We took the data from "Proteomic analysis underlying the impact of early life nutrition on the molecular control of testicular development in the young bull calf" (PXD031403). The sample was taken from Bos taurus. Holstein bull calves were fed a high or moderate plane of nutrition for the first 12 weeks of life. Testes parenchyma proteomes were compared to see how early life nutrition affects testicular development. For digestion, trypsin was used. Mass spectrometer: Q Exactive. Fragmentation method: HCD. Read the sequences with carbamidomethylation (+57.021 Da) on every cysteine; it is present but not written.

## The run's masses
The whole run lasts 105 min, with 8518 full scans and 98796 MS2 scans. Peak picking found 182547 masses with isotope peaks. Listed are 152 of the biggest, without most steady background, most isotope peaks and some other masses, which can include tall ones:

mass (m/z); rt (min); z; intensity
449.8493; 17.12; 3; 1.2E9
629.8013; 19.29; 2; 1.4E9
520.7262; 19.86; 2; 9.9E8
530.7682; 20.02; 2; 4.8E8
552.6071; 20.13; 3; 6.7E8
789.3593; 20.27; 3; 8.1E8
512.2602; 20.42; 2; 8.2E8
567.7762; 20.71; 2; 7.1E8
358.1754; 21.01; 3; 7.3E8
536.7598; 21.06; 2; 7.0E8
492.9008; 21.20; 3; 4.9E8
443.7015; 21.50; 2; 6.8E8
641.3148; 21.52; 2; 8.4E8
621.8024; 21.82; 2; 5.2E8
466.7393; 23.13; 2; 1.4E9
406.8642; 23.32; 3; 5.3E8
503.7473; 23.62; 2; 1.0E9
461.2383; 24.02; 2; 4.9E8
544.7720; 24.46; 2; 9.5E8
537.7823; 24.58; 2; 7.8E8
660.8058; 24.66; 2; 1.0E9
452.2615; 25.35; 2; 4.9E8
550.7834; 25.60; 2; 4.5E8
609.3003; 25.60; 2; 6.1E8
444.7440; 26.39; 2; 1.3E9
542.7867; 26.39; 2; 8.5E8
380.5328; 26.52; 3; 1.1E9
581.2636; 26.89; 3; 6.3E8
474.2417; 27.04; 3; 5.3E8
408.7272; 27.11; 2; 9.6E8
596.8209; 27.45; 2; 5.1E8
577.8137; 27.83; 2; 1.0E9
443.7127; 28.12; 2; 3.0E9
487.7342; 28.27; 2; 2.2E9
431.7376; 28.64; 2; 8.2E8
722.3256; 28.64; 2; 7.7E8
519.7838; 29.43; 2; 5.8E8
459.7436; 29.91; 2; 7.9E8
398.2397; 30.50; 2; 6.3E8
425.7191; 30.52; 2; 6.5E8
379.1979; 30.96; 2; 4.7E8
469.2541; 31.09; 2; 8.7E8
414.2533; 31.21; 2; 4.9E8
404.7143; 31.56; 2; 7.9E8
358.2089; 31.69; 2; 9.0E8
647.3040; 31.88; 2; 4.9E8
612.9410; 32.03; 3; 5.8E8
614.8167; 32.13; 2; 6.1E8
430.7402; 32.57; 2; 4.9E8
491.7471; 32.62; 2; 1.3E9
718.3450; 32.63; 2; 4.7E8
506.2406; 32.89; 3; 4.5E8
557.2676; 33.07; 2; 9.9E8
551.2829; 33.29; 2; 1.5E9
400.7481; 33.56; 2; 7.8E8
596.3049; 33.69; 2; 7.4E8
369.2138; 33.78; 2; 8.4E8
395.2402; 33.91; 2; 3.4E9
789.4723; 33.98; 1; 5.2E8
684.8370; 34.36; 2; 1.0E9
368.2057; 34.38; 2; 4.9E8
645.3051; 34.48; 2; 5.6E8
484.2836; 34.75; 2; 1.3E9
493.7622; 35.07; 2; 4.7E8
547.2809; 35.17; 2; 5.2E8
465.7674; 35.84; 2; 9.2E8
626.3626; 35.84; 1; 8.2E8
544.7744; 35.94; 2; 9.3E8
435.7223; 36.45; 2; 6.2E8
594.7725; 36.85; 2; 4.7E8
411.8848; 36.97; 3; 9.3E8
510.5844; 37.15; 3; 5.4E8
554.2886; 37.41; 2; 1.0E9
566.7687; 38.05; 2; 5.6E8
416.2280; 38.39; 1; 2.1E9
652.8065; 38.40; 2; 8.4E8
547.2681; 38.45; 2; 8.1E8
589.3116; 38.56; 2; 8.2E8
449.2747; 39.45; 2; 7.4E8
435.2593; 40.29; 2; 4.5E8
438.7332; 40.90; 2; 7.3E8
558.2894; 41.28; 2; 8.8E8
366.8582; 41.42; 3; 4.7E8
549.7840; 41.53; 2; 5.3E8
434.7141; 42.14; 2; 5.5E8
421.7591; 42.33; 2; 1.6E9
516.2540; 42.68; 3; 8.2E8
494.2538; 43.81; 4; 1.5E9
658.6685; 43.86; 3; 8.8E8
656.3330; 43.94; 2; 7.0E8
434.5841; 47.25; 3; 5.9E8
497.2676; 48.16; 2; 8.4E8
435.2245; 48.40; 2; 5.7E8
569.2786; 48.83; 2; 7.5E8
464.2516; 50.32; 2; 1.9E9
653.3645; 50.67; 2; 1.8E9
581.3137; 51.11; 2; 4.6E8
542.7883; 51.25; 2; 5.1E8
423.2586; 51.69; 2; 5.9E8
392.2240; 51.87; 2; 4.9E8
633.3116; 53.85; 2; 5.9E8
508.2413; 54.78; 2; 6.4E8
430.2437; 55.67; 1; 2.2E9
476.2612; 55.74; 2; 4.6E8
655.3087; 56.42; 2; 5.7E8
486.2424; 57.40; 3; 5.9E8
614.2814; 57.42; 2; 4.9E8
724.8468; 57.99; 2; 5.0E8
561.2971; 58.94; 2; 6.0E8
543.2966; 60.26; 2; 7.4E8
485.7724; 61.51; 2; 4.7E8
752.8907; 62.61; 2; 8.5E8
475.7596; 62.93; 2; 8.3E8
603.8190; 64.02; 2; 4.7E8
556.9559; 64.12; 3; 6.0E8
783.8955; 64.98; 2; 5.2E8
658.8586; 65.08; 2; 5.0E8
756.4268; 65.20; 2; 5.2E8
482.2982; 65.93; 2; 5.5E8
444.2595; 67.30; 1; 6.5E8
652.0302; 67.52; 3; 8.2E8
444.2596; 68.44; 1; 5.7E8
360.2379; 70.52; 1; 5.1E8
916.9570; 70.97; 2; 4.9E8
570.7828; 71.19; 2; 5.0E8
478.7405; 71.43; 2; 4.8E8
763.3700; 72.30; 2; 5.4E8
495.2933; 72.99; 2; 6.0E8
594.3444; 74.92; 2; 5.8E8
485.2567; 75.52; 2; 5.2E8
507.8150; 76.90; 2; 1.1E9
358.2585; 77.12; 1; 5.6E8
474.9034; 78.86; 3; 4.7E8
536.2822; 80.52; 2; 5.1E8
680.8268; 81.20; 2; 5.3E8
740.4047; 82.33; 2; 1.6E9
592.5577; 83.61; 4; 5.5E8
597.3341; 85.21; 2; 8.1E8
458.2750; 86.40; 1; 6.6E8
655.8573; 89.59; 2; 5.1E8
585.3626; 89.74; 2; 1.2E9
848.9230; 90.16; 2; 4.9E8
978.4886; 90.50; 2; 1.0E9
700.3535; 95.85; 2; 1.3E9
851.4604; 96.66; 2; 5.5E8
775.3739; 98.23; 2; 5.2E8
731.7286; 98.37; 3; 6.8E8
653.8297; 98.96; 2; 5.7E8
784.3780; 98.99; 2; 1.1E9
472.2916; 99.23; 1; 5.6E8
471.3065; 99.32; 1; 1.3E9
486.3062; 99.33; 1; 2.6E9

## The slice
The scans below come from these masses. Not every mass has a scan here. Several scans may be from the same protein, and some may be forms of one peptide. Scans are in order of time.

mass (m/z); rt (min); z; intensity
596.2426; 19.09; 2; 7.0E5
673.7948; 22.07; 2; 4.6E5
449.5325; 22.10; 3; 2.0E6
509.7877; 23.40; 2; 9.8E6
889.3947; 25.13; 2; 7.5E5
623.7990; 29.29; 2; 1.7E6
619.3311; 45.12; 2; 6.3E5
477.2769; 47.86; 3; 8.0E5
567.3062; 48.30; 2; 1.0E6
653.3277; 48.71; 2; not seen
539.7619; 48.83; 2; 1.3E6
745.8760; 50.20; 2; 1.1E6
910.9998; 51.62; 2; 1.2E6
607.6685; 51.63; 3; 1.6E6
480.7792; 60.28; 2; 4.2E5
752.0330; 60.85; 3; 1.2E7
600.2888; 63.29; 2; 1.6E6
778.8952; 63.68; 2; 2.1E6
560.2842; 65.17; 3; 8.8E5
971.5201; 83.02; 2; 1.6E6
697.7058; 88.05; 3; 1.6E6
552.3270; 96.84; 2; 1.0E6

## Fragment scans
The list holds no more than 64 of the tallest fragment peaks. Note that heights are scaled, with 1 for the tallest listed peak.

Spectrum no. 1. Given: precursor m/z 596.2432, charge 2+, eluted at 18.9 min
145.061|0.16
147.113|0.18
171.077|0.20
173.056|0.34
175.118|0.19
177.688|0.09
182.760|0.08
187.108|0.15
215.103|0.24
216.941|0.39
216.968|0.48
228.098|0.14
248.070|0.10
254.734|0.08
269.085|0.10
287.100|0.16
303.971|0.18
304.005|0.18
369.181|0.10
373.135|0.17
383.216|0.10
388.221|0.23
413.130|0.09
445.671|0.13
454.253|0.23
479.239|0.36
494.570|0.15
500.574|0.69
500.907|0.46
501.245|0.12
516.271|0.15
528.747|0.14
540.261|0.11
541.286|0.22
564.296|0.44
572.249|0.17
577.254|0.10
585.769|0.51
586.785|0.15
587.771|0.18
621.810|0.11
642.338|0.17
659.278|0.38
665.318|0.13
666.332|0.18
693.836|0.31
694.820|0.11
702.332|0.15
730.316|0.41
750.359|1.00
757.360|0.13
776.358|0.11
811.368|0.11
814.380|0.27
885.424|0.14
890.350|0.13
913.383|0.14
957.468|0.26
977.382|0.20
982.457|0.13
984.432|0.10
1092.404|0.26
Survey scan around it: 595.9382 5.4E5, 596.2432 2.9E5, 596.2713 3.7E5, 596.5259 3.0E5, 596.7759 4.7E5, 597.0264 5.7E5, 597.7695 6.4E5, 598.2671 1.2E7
Identified fragments: y1 at 175.118, y4 at 572.249, y5 at 659.278, y6 at 730.316, y7 at 890.350, y7^2+ at 445.671, y8 at 977.382, y9 at 1092.404, b2 at 215.103, y8-CH4SO at 913.383, a2 at 187.108
Peptide call: VDSCASM(ox)YSR (99%)
Likely interfering peptide: NAHLEHPEQNPGSSAGDTSAAHR (4+), giving y3 at 383.216, y4 at 454.253, y5 at 541.286, b6 at 702.332, y7 at 757.360, y8 at 814.380

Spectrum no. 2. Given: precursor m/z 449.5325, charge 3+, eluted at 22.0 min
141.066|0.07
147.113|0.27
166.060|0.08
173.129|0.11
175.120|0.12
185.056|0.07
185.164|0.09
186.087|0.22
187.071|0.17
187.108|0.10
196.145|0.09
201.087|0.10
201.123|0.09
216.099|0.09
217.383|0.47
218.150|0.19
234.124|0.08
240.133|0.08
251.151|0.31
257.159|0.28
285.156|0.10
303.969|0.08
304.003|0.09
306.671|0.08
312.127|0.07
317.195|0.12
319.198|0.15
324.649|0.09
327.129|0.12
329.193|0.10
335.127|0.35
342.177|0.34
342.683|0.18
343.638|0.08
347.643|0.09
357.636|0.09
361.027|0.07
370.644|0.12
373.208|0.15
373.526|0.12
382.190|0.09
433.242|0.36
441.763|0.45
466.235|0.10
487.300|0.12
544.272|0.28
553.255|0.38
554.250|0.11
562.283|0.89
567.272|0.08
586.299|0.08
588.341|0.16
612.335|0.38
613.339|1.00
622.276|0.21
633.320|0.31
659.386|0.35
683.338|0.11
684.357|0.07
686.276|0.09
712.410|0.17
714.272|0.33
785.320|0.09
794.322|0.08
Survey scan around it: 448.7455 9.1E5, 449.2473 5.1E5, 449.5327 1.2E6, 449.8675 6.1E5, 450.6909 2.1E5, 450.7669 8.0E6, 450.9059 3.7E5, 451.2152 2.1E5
Identified fragments: y1 at 147.113, y2 at 218.150, y3 at 319.198, y4 at 433.242, y5 at 562.283, y6 at 633.320, b2 at 251.151, b3 at 382.190, b6 at 714.272, b6^2+ at 357.636, y2-NH3 at 201.123, y5-H2O at 544.272, a6 at 686.276
Peptide call: IHMGN(deam)CAENTAK (95%)

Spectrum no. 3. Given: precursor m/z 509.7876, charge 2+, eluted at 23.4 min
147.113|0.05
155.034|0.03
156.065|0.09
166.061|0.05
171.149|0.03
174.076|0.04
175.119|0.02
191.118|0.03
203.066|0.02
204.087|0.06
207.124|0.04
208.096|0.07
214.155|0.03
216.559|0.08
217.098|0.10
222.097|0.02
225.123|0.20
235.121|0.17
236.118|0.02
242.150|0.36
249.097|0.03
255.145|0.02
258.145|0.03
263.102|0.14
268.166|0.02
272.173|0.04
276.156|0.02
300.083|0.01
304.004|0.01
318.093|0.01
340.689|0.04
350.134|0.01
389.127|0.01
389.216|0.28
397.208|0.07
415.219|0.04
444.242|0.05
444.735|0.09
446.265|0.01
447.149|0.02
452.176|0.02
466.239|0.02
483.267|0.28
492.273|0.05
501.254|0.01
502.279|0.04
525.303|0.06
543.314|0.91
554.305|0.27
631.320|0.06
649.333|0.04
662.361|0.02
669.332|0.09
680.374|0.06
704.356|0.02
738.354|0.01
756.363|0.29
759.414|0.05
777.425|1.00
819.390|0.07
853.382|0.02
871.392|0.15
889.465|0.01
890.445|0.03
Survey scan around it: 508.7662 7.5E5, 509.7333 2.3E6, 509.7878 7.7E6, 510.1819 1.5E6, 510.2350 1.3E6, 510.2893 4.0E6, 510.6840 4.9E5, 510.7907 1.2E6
Identified fragments: y1 at 147.113, y2 at 276.156, y4 at 446.265, y5 at 543.314, y6 at 680.374, y6^2+ at 340.689, y7 at 777.425, y7^2+ at 389.216, b2 at 242.150, y2-H2O at 258.145, y5-H2O at 525.303, y6-H2O at 662.361, y7-H2O at 759.414, y8-H2O^2+ at 444.242, y8-NH3^2+ at 444.735, b2-NH3 at 225.123, a2 at 214.155, int. PH-CO at 207.124, int. PH at 235.121, int. PGL at 268.166, int. PGLE at 397.208, int. PHPGL at 502.279, int. PHPGLE at 631.320
Peptide call: LQPHPGLEK (99%)
Likely interfering peptide: FDSDAPNPR (2+), giving y1 at 175.119, b2 at 263.102, y2 at 272.173, b3 at 350.134, y4 at 483.267, y5 at 554.305, y6 at 669.332, y7 at 756.363, y8 at 871.392

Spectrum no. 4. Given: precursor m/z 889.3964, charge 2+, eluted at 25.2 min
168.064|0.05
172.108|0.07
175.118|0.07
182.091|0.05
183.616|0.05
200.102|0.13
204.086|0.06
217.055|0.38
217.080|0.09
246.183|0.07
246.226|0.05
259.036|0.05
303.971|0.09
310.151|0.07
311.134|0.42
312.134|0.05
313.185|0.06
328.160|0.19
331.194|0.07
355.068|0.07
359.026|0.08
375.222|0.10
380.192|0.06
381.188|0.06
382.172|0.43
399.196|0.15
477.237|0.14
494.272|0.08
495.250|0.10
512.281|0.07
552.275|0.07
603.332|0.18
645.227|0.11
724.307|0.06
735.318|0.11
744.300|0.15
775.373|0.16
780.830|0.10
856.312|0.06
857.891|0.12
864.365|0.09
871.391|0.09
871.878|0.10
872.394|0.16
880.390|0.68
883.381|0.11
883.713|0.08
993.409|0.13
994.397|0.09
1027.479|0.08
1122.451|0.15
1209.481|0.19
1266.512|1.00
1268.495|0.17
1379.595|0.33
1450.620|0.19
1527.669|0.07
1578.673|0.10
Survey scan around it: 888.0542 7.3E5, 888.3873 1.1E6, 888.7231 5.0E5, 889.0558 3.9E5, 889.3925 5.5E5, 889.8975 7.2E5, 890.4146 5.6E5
Identified fragments: y1 at 175.118, y5 at 477.237, y7 at 735.318, y8 at 864.365, y9 at 993.409, y10 at 1122.451, y11 at 1209.481, y12 at 1266.512, y13 at 1379.595, y14 at 1450.620, y15 at 1578.673, b2 at 200.102, b3 at 328.160, b4 at 399.196, b5 at 512.281, b2-H2O at 182.091, b3-H2O at 310.151, b3-NH3 at 311.134, b4-H2O at 381.188, b4-NH3 at 382.172, b5-H2O at 494.272, b5-NH3 at 495.250, b6-NH3 at 552.275, a2 at 172.108, precursor-H2O^2+ at 880.390, int. SE at 217.080, int. QAL at 313.185
Peptide call: QAQALGSEEEEESGSAR (99%)

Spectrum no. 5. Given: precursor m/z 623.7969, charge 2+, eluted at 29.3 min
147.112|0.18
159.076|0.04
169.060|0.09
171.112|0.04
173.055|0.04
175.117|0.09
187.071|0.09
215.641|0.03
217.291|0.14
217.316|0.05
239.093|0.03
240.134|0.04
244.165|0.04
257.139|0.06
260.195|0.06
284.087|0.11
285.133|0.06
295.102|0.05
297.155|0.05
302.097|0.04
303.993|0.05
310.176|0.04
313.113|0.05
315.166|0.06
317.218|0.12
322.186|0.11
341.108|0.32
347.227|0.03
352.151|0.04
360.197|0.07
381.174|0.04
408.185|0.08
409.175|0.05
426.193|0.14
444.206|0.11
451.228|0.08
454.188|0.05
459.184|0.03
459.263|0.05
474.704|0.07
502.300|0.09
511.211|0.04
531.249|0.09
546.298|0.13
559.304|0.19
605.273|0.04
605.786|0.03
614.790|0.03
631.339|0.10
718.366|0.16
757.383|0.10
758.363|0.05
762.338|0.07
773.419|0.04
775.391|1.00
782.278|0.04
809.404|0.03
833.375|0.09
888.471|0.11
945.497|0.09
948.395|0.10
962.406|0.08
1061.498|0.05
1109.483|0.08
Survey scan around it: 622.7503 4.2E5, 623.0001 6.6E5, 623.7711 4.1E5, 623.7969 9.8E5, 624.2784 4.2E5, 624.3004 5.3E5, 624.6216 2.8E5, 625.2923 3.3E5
Identified fragments: y1 at 147.112, y2 at 260.195, y3 at 317.218, y5 at 502.300, y6 at 631.339, y7 at 718.366, y8 at 775.391, y9 at 888.471, y10 at 945.497, b2 at 187.071, b3 at 302.097, y8-H2O at 757.383, y8-NH3 at 758.363, b2-H2O at 169.060, b3-H2O at 284.087, b4-H2O at 341.108, b5-H2O at 454.188, b6-H2O at 511.211, a2 at 159.076, precursor-H2O^2+ at 614.790, int. GL at 171.112, int. GD at 173.055, int. GLGS at 315.166
Peptide call: EGDGLGSEGQGIK (99%)

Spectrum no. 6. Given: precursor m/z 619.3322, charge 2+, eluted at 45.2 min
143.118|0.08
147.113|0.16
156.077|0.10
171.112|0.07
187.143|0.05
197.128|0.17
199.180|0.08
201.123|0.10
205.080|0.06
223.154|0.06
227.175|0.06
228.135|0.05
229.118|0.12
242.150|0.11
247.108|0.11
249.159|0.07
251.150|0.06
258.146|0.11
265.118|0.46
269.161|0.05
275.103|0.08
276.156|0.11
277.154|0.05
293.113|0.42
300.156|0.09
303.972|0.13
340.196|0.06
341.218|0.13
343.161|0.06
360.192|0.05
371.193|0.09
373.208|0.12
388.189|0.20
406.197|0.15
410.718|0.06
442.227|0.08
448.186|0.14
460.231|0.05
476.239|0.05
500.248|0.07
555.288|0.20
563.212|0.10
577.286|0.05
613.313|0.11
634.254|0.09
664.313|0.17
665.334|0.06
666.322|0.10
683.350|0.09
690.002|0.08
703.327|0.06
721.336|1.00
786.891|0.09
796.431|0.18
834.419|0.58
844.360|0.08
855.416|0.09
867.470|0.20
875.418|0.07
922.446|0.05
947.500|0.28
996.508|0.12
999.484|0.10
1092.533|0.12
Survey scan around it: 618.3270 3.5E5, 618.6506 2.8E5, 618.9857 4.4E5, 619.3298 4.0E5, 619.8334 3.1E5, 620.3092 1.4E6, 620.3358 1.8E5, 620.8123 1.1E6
Identified fragments: y1 at 156.077, y2 at 269.161, y3 at 340.196, y5 at 555.288, y6 at 683.350, y7 at 796.431, y8 at 867.470, y9 at 996.508, b3 at 242.150, b4 at 371.193, b5 at 442.227, y2-H2O at 251.150, y6-H2O at 665.334, y6-NH3 at 666.322
Peptide call: AAVEALQSQALH (99%)

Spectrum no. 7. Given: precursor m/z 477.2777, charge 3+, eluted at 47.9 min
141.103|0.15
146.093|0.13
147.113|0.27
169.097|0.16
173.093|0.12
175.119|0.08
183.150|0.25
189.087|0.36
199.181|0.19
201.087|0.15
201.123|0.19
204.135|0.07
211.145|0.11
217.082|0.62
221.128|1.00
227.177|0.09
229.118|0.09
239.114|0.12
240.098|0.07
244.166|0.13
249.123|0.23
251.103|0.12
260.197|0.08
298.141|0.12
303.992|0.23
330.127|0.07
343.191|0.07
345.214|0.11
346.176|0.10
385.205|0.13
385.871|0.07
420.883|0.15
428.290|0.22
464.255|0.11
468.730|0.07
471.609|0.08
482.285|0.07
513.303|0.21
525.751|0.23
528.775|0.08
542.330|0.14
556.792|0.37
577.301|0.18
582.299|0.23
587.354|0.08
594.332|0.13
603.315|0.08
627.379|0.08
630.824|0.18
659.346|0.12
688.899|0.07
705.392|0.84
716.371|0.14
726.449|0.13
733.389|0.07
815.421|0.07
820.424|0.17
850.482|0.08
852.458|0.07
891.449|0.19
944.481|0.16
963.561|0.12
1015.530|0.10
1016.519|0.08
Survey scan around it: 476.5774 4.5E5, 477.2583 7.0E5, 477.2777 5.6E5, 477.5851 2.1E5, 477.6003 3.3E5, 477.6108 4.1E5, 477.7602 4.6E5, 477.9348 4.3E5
Identified fragments: y1 at 147.113, y3 at 345.214, y5 at 513.303, y8 at 850.482, y9 at 963.561, y9^2+ at 482.285, y11^2+ at 587.354, b2-H2O at 239.114, b2-NH3 at 240.098
Peptide call: QQPIISIHPAPTK (90%)

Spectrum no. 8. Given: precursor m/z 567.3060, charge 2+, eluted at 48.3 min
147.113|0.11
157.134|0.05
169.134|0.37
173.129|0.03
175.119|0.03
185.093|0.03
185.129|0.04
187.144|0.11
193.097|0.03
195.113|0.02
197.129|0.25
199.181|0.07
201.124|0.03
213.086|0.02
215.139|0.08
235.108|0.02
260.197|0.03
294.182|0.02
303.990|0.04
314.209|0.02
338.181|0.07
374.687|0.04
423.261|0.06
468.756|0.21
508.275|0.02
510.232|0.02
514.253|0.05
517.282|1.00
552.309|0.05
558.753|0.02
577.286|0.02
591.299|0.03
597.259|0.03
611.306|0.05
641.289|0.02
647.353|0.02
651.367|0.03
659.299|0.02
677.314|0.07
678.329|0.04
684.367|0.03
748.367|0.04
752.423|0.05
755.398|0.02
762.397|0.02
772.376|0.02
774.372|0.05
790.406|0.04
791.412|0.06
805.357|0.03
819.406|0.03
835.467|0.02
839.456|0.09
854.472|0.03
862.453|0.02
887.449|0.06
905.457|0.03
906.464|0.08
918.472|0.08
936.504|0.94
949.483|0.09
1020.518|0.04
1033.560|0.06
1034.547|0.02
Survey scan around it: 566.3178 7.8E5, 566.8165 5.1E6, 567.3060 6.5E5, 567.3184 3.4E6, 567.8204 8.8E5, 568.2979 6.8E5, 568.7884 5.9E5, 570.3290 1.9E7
Identified fragments: y1 at 147.113, y5 at 591.299, y7 at 791.412, y8 at 862.453, y9 at 949.483, y10 at 1020.518, b2 at 185.129, b9-H2O at 854.472, a2 at 157.134
Peptide call: LASASLLDTDK (90%)
Likely interfering peptide: VPPSTVEYLK (2+), giving b2 at 197.129, y2 at 260.197, b3 at 294.182, y3 at 423.261, y5 at 651.367, y6 at 752.423, y7 at 839.456, y8 at 936.504, y9 at 1033.560

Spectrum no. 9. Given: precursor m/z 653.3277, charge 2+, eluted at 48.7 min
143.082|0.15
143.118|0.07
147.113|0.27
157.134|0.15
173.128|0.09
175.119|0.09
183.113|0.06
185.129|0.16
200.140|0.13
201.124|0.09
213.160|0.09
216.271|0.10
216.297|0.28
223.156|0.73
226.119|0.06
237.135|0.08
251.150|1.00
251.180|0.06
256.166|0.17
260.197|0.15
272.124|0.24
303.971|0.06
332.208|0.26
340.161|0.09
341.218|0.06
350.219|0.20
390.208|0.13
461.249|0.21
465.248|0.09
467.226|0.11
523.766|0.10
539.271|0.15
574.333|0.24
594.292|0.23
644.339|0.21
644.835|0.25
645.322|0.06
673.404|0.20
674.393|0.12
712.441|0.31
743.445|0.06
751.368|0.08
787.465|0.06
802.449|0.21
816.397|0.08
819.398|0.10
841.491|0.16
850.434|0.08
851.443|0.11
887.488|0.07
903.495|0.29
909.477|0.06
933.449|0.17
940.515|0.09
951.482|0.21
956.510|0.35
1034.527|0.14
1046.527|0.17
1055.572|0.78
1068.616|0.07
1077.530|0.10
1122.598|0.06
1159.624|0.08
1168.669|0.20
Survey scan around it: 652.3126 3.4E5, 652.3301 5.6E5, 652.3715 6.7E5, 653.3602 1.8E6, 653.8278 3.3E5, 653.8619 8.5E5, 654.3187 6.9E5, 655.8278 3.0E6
Identified fragments: y1 at 175.119, y3 at 390.208, y4 at 461.249, y5 at 574.333, y6 at 673.404, y7 at 802.449, y8 at 903.495, y9 at 1034.527, b2 at 143.082, b3 at 272.124
Peptide call: AAEMTEVLASQR (99%)
Likely interfering peptide: HLVDEPQNLIK (2+), giving y1 at 147.113, b2 at 251.150, y2 at 260.197, b3 at 350.219, b4 at 465.248, b5 at 594.292, y6 at 712.441, b7 at 819.398, b8 at 933.449, y8 at 956.510, b9 at 1046.527, y9 at 1055.572

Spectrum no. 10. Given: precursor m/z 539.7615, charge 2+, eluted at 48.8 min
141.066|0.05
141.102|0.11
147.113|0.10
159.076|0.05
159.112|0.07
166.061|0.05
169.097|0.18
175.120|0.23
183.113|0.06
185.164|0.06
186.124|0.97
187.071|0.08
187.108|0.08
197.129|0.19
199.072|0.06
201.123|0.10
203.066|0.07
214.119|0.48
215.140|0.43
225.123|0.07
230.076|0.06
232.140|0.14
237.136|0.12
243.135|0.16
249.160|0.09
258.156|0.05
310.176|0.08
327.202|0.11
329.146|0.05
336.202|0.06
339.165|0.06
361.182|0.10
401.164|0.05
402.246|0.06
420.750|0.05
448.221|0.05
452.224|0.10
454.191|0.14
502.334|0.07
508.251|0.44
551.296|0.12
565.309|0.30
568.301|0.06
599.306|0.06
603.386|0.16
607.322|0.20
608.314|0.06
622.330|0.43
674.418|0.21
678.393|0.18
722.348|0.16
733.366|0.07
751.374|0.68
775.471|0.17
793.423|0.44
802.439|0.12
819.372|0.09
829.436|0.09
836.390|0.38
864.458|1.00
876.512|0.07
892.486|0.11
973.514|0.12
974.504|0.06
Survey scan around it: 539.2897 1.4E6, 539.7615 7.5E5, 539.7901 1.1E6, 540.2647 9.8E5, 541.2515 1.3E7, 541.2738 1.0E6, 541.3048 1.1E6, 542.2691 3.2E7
Identified fragments: y1 at 175.120, y2 at 232.140, y3 at 361.182, y4 at 508.251, y5 at 607.322, y6 at 722.348, y7 at 836.390, b2 at 243.135, y7-NH3 at 819.372, b2-H2O at 225.123, b3-H2O at 339.165, b4-H2O at 454.191, a2 at 215.140, int. NDV at 329.146
Peptide call: EINDVFEGR (99%)
Likely interfering peptide: NVIEAVYNR (2+), giving b2 at 214.119, b3 at 327.202, y3 at 452.224, y4 at 551.296, y5 at 622.330, y6 at 751.374, y7 at 864.458

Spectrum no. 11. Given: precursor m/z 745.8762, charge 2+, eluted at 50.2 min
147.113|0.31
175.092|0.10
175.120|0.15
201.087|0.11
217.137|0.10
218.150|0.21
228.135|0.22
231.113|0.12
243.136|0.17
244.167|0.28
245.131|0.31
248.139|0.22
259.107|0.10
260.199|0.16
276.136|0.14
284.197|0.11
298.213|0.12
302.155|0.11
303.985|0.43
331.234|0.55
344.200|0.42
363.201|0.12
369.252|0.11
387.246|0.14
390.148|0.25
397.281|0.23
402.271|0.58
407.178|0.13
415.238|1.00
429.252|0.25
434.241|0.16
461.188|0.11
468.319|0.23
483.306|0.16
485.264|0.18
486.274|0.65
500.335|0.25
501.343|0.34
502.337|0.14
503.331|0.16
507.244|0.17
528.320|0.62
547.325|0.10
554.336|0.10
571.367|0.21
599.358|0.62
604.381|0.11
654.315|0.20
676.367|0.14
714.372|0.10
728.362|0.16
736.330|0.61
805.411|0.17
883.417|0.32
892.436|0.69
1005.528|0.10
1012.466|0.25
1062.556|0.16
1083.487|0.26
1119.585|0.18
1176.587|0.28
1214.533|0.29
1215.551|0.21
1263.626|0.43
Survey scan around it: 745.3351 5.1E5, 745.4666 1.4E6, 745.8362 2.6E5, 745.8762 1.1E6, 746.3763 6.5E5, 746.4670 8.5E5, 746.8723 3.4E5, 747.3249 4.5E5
Identified fragments: y1 at 175.120, y3 at 363.201, y4 at 434.241, y5 at 547.325, y6 at 676.367, y7 at 805.411, y8 at 892.436, y9 at 1005.528, y10 at 1062.556, y11 at 1119.585, y12 at 1176.587, y13 at 1263.626, b2 at 228.135
Peptide call: LNSGGGLSEELASTR (99%)
Likely interfering peptide: QFMAETQFSSGEK (2+), giving y1 at 147.113, b2 at 276.136, b3 at 407.178, y5 at 507.244, y6 at 654.315, y8 at 883.417, y9 at 1012.466

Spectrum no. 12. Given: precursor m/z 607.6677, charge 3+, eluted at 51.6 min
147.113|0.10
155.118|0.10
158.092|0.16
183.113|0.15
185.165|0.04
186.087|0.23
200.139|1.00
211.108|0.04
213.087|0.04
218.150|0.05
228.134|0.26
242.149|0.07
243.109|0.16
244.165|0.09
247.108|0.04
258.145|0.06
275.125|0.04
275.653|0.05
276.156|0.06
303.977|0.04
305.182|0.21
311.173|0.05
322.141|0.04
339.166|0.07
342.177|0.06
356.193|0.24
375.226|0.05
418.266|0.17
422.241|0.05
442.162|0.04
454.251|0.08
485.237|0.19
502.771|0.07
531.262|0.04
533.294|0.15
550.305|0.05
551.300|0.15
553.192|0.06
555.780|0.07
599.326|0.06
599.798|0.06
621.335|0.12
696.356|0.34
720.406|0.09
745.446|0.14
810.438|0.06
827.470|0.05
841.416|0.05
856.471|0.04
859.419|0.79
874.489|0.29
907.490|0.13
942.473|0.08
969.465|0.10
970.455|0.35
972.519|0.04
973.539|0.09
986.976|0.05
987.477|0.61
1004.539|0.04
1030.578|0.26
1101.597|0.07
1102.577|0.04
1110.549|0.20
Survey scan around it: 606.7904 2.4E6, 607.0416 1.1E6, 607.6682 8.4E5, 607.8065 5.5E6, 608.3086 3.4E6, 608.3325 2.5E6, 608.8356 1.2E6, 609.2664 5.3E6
Identified fragments: y1 at 147.113, y2 at 244.165, y8 at 810.438, y9 at 907.490, y9^2+ at 454.251, y10 at 1004.539, y10^2+ at 502.771, y11 at 1101.597, y11^2+ at 551.300, b5 at 422.241, b6 at 550.305, b7 at 621.335, b8 at 720.406, y7-NH3 at 696.356
Peptide call: PAGPVQAVPPPPPAATEPK (99%)
Likely interfering peptide: NAGVEGSLIVEK (2+), giving b2 at 186.087, b3 at 243.109, y2 at 276.156, b4 at 342.177, y3 at 375.226, y7 at 745.446, y8 at 874.489, y10 at 1030.578

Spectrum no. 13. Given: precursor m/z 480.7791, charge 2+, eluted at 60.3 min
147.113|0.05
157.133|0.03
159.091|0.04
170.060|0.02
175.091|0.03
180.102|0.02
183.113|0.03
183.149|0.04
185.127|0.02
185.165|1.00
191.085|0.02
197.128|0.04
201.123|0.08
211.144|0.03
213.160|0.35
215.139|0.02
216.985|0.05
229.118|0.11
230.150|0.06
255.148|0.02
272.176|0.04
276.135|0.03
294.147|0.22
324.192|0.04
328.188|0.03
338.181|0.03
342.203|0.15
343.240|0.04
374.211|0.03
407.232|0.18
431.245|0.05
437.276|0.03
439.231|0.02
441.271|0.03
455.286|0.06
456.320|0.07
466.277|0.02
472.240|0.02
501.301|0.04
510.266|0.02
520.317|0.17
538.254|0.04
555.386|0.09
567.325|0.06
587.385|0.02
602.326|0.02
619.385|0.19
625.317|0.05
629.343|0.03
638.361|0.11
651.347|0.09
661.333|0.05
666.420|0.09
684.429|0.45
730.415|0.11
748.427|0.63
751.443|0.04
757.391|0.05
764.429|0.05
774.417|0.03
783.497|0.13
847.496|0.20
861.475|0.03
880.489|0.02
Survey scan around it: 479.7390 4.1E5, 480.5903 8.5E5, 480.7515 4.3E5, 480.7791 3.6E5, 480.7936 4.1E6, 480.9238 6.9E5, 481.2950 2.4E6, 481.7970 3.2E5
Identified fragments: y2 at 338.181, y4 at 538.254, y5 at 651.347, y6 at 764.429, y7 at 861.475, y7^2+ at 431.245, b2 at 197.128, y6-NH3^2+ at 374.211
Peptide call: VPLLAEYR (90%)
Likely interfering peptide: IVEVLLM(ox)K (2+), giving y1 at 147.113, b2 at 213.160, y2 at 294.147, b3 at 342.203, y3 at 407.232, b4 at 441.271, y4 at 520.317, y5 at 619.385, y6 at 748.427, y7 at 847.496

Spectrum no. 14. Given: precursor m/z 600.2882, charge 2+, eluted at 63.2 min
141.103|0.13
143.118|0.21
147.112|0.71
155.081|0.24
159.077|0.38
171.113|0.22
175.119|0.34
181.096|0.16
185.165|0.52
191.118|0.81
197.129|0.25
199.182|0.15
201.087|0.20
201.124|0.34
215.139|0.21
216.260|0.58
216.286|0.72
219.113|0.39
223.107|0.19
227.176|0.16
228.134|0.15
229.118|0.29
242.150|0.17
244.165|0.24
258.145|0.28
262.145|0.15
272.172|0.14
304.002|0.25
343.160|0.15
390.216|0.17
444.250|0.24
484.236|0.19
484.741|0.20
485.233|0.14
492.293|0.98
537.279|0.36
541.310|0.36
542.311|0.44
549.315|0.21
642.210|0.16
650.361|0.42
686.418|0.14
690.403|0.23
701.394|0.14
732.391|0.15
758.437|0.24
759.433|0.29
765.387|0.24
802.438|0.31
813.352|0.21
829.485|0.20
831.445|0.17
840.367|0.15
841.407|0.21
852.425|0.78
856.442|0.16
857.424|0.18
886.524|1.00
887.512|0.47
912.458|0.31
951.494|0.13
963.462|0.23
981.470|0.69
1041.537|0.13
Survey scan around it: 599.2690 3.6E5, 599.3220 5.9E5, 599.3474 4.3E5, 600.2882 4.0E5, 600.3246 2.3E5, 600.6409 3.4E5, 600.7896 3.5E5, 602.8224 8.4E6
Identified fragments: y1 at 175.119, y3 at 390.216, y4 at 537.279, y5 at 650.361, y6 at 765.387, y7 at 852.425, y8 at 981.470, b2 at 219.113, y8-H2O at 963.462, a2 at 191.118
Peptide call: AFESDLFQSR (99%)

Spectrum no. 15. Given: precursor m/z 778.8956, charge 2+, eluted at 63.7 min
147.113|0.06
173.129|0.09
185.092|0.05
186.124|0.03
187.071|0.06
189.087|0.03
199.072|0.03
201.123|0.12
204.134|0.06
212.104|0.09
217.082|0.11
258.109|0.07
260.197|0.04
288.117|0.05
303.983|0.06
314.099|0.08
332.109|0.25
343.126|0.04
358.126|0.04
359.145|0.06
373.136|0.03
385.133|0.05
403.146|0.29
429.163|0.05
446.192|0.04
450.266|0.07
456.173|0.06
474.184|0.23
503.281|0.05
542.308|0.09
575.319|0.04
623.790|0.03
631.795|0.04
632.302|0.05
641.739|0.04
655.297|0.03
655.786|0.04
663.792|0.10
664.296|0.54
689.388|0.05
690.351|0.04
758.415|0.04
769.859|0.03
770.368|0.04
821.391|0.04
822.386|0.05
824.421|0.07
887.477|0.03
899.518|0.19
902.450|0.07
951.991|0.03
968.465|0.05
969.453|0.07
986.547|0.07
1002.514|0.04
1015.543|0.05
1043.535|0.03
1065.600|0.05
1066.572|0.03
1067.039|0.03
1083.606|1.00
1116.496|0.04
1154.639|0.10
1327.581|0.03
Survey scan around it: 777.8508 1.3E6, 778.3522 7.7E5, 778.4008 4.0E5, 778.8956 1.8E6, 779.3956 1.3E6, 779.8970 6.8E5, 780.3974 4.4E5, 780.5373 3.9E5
Identified fragments: y1 at 147.113, y2 at 260.197, y4 at 503.281, y6 at 689.388, y8 at 899.518, y8^2+ at 450.266, y9 at 986.547, y10 at 1083.606, y10^2+ at 542.308, y11 at 1154.639, b2 at 217.082, b3 at 332.109, b4 at 403.146, b5 at 474.184, y10-H2O at 1065.600, y10-NH3 at 1066.572, b2-H2O at 199.072, b3-H2O at 314.099, b4-H2O at 385.133, b5-H2O at 456.173, a2 at 189.087, a5 at 446.192, int. LS-CO at 173.129, int. PS at 185.092, int. DA at 187.071, int. LS at 201.123, int. DAA at 258.109, int. TDA at 288.117
Peptide call: DTDAAPSPLSVQDLK (99%)

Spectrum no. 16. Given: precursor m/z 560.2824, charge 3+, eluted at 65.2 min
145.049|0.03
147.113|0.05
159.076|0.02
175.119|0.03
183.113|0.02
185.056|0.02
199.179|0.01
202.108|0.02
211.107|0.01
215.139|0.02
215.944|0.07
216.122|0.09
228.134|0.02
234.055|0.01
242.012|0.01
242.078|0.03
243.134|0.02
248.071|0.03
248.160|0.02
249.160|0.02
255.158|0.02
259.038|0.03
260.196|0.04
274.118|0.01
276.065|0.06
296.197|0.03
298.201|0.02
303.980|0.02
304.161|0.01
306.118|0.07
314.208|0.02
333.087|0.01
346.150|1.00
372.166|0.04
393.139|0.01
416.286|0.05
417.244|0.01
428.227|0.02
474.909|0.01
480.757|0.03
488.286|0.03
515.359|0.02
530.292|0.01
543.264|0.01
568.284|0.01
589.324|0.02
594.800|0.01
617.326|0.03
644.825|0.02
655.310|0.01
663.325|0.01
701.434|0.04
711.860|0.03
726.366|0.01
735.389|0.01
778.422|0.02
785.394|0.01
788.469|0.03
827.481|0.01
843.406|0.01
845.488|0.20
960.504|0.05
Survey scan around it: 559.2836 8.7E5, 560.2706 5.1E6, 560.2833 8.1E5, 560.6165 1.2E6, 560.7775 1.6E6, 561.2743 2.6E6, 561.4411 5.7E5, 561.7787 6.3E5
Identified fragments: y1 at 175.119, y5 at 735.389, y7 at 960.504, y7^2+ at 480.757, y8^2+ at 530.292, y11^2+ at 644.825, y12^2+ at 726.366, b2 at 228.134, b2-NH3 at 211.107
Peptide call: INYGGDVPQHYFLR (90%)
Likely interfering peptide: DCGSWVGVIK (2+), giving y1 at 147.113, y2 at 260.196, b2 at 276.065, b3 at 333.087, y4 at 416.286, y5 at 515.359, y6 at 701.434, y7 at 788.469, y8 at 845.488

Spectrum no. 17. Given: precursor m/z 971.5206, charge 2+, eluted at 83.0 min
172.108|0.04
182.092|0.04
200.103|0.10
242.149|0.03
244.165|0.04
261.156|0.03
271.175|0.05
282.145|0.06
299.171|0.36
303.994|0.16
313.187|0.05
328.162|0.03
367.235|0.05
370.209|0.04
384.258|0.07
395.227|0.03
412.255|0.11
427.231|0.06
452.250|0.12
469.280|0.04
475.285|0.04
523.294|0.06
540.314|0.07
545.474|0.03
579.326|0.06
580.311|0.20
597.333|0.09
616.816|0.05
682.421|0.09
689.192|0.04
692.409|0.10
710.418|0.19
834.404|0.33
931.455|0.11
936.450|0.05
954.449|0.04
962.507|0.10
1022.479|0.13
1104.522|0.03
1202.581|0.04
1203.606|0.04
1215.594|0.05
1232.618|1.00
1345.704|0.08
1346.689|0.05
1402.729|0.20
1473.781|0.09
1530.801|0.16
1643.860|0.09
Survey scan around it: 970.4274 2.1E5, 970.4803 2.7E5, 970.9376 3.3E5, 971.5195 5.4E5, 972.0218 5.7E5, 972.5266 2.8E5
Identified fragments: no ion series assigned
Peptide call: none found

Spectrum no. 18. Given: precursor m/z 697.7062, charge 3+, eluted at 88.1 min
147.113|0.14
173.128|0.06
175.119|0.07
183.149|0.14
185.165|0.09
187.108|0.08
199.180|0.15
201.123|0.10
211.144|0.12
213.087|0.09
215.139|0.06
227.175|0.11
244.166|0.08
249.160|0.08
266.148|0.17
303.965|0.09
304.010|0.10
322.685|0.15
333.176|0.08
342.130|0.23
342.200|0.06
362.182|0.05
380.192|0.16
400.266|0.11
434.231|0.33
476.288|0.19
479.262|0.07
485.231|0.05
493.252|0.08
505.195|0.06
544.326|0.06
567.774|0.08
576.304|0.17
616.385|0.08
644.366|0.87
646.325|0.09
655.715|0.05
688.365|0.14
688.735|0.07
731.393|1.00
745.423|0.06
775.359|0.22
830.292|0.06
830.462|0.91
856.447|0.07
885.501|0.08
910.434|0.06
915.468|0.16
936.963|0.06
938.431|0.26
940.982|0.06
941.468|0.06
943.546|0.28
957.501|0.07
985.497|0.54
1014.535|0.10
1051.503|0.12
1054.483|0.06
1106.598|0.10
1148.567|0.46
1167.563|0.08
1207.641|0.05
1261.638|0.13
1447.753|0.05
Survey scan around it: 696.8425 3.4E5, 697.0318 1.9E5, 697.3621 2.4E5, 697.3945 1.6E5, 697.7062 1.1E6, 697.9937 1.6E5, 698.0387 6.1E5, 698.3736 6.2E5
Identified fragments: y1 at 147.113, y3 at 333.176, y6^2+ at 322.685, y7 at 731.393, y8 at 830.462, y9 at 943.546, y10 at 1106.598, y18^2+ at 940.982, b2 at 211.144, b5 at 476.288, b9 at 856.447, b10 at 985.497, b11 at 1148.567, b12 at 1261.638, b14 at 1447.753, a2 at 183.149, a10 at 957.501, int. VS at 187.108, int. PD at 213.087, int. IT at 215.139, int. PPA at 266.148, int. PDE at 342.130, int. PDEY at 505.195
Peptide call: PLPPAPAPDEYLVSPITGEK (99%)

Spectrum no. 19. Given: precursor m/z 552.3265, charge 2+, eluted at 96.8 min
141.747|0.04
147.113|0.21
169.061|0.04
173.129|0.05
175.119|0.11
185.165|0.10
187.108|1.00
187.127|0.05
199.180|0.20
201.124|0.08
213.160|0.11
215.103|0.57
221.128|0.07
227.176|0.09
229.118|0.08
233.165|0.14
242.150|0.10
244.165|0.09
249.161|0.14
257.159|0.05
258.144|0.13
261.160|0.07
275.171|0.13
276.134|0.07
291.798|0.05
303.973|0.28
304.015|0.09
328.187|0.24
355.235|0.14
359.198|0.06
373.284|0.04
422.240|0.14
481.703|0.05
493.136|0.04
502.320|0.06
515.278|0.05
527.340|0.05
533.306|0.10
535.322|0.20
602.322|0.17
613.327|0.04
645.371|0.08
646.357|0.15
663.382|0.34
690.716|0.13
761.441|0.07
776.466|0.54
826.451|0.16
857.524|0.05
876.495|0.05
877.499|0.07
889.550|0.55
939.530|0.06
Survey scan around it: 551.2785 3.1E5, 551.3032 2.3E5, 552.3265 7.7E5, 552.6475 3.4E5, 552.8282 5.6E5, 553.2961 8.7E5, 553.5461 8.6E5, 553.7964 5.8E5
Identified fragments: y1 at 147.113, y2 at 275.171, y3 at 422.240, y4 at 535.322, y5 at 663.382, y6 at 776.466, y7 at 889.550, b2 at 215.103, b3 at 328.187, y2-H2O at 257.159, y2-NH3 at 258.144, y5-NH3 at 646.357, b8-H2O at 939.530, a2 at 187.108, int. VL-CO at 185.165, int. LL-CO at 199.180, int. VL at 213.160, int. LL at 227.176, int. LF-CO at 233.165, int. LQ at 242.150, int. LF at 261.160, int. FQ at 276.134, int. LLQ at 355.235
Peptide call: DVLLQLFQK (99%)

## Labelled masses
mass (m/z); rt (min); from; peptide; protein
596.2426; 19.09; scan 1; VDSCASM(ox)YSR; AP3D1
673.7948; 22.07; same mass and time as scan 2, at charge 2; IHMGN(deam)CAENTAK; ACAT1
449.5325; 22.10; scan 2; IHMGN(deam)CAENTAK; ACAT1
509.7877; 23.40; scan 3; LQPHPGLEK; MLEC
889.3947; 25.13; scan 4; QAQALGSEEEEESGSAR; DNAJC17
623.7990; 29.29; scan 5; EGDGLGSEGQGIK; SUGP1
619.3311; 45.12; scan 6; AAVEALQSQALH; SEPTIN8
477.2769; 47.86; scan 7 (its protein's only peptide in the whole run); QQPIISIHPAPTK; ATF6 (rests on one peptide)
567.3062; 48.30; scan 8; LASASLLDTDK; AATF
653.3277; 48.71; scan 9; AAEMTEVLASQR; SEC14L4
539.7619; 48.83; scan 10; EINDVFEGR; CTNNAL1
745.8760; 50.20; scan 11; LNSGGGLSEELASTR; EHMT2
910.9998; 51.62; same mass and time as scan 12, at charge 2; PAGPVQAVPPPPPAATEPK; SF3A1
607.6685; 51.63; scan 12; PAGPVQAVPPPPPAATEPK; SF3A1
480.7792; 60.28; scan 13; VPLLAEYR; CCDC22
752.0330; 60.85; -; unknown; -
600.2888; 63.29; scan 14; AFESDLFQSR; TRAFD1
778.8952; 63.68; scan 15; DTDAAPSPLSVQDLK; SUGP1
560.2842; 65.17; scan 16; INYGGDVPQHYFLR; SEC14L4
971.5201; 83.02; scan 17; unknown; -
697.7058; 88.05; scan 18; PLPPAPAPDEYLVSPITGEK; SF3A1
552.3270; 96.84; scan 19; DVLLQLFQK; DNAJC17

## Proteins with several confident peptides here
- Scans 4 and 19: 2 peptides of DnaJ homolog subfamily C member 17 (DNAJC17, Q2KI83). These scans cover residues 106-122 and 192-200 of its 304 residues.
- Scans 5 and 15: 2 peptides of SURP and G-patch domain-containing protein 1 (SUGP1, A4FV64). These scans cover residues 395-409 and 567-579 of its 635 residues.
- Scans 9 and 16: 2 peptides of SEC14 like lipid binding 4 (SEC14L4, A0A3Q1LYF4). These scans cover residues 258-271 and 330-341 of its 406 residues.
- Scans 12 and 18: 2 peptides of Splicing factor 3A subunit 1 (SF3A1, A2VDN6). These scans cover residues 2-20 and 400-419 of its 793 residues.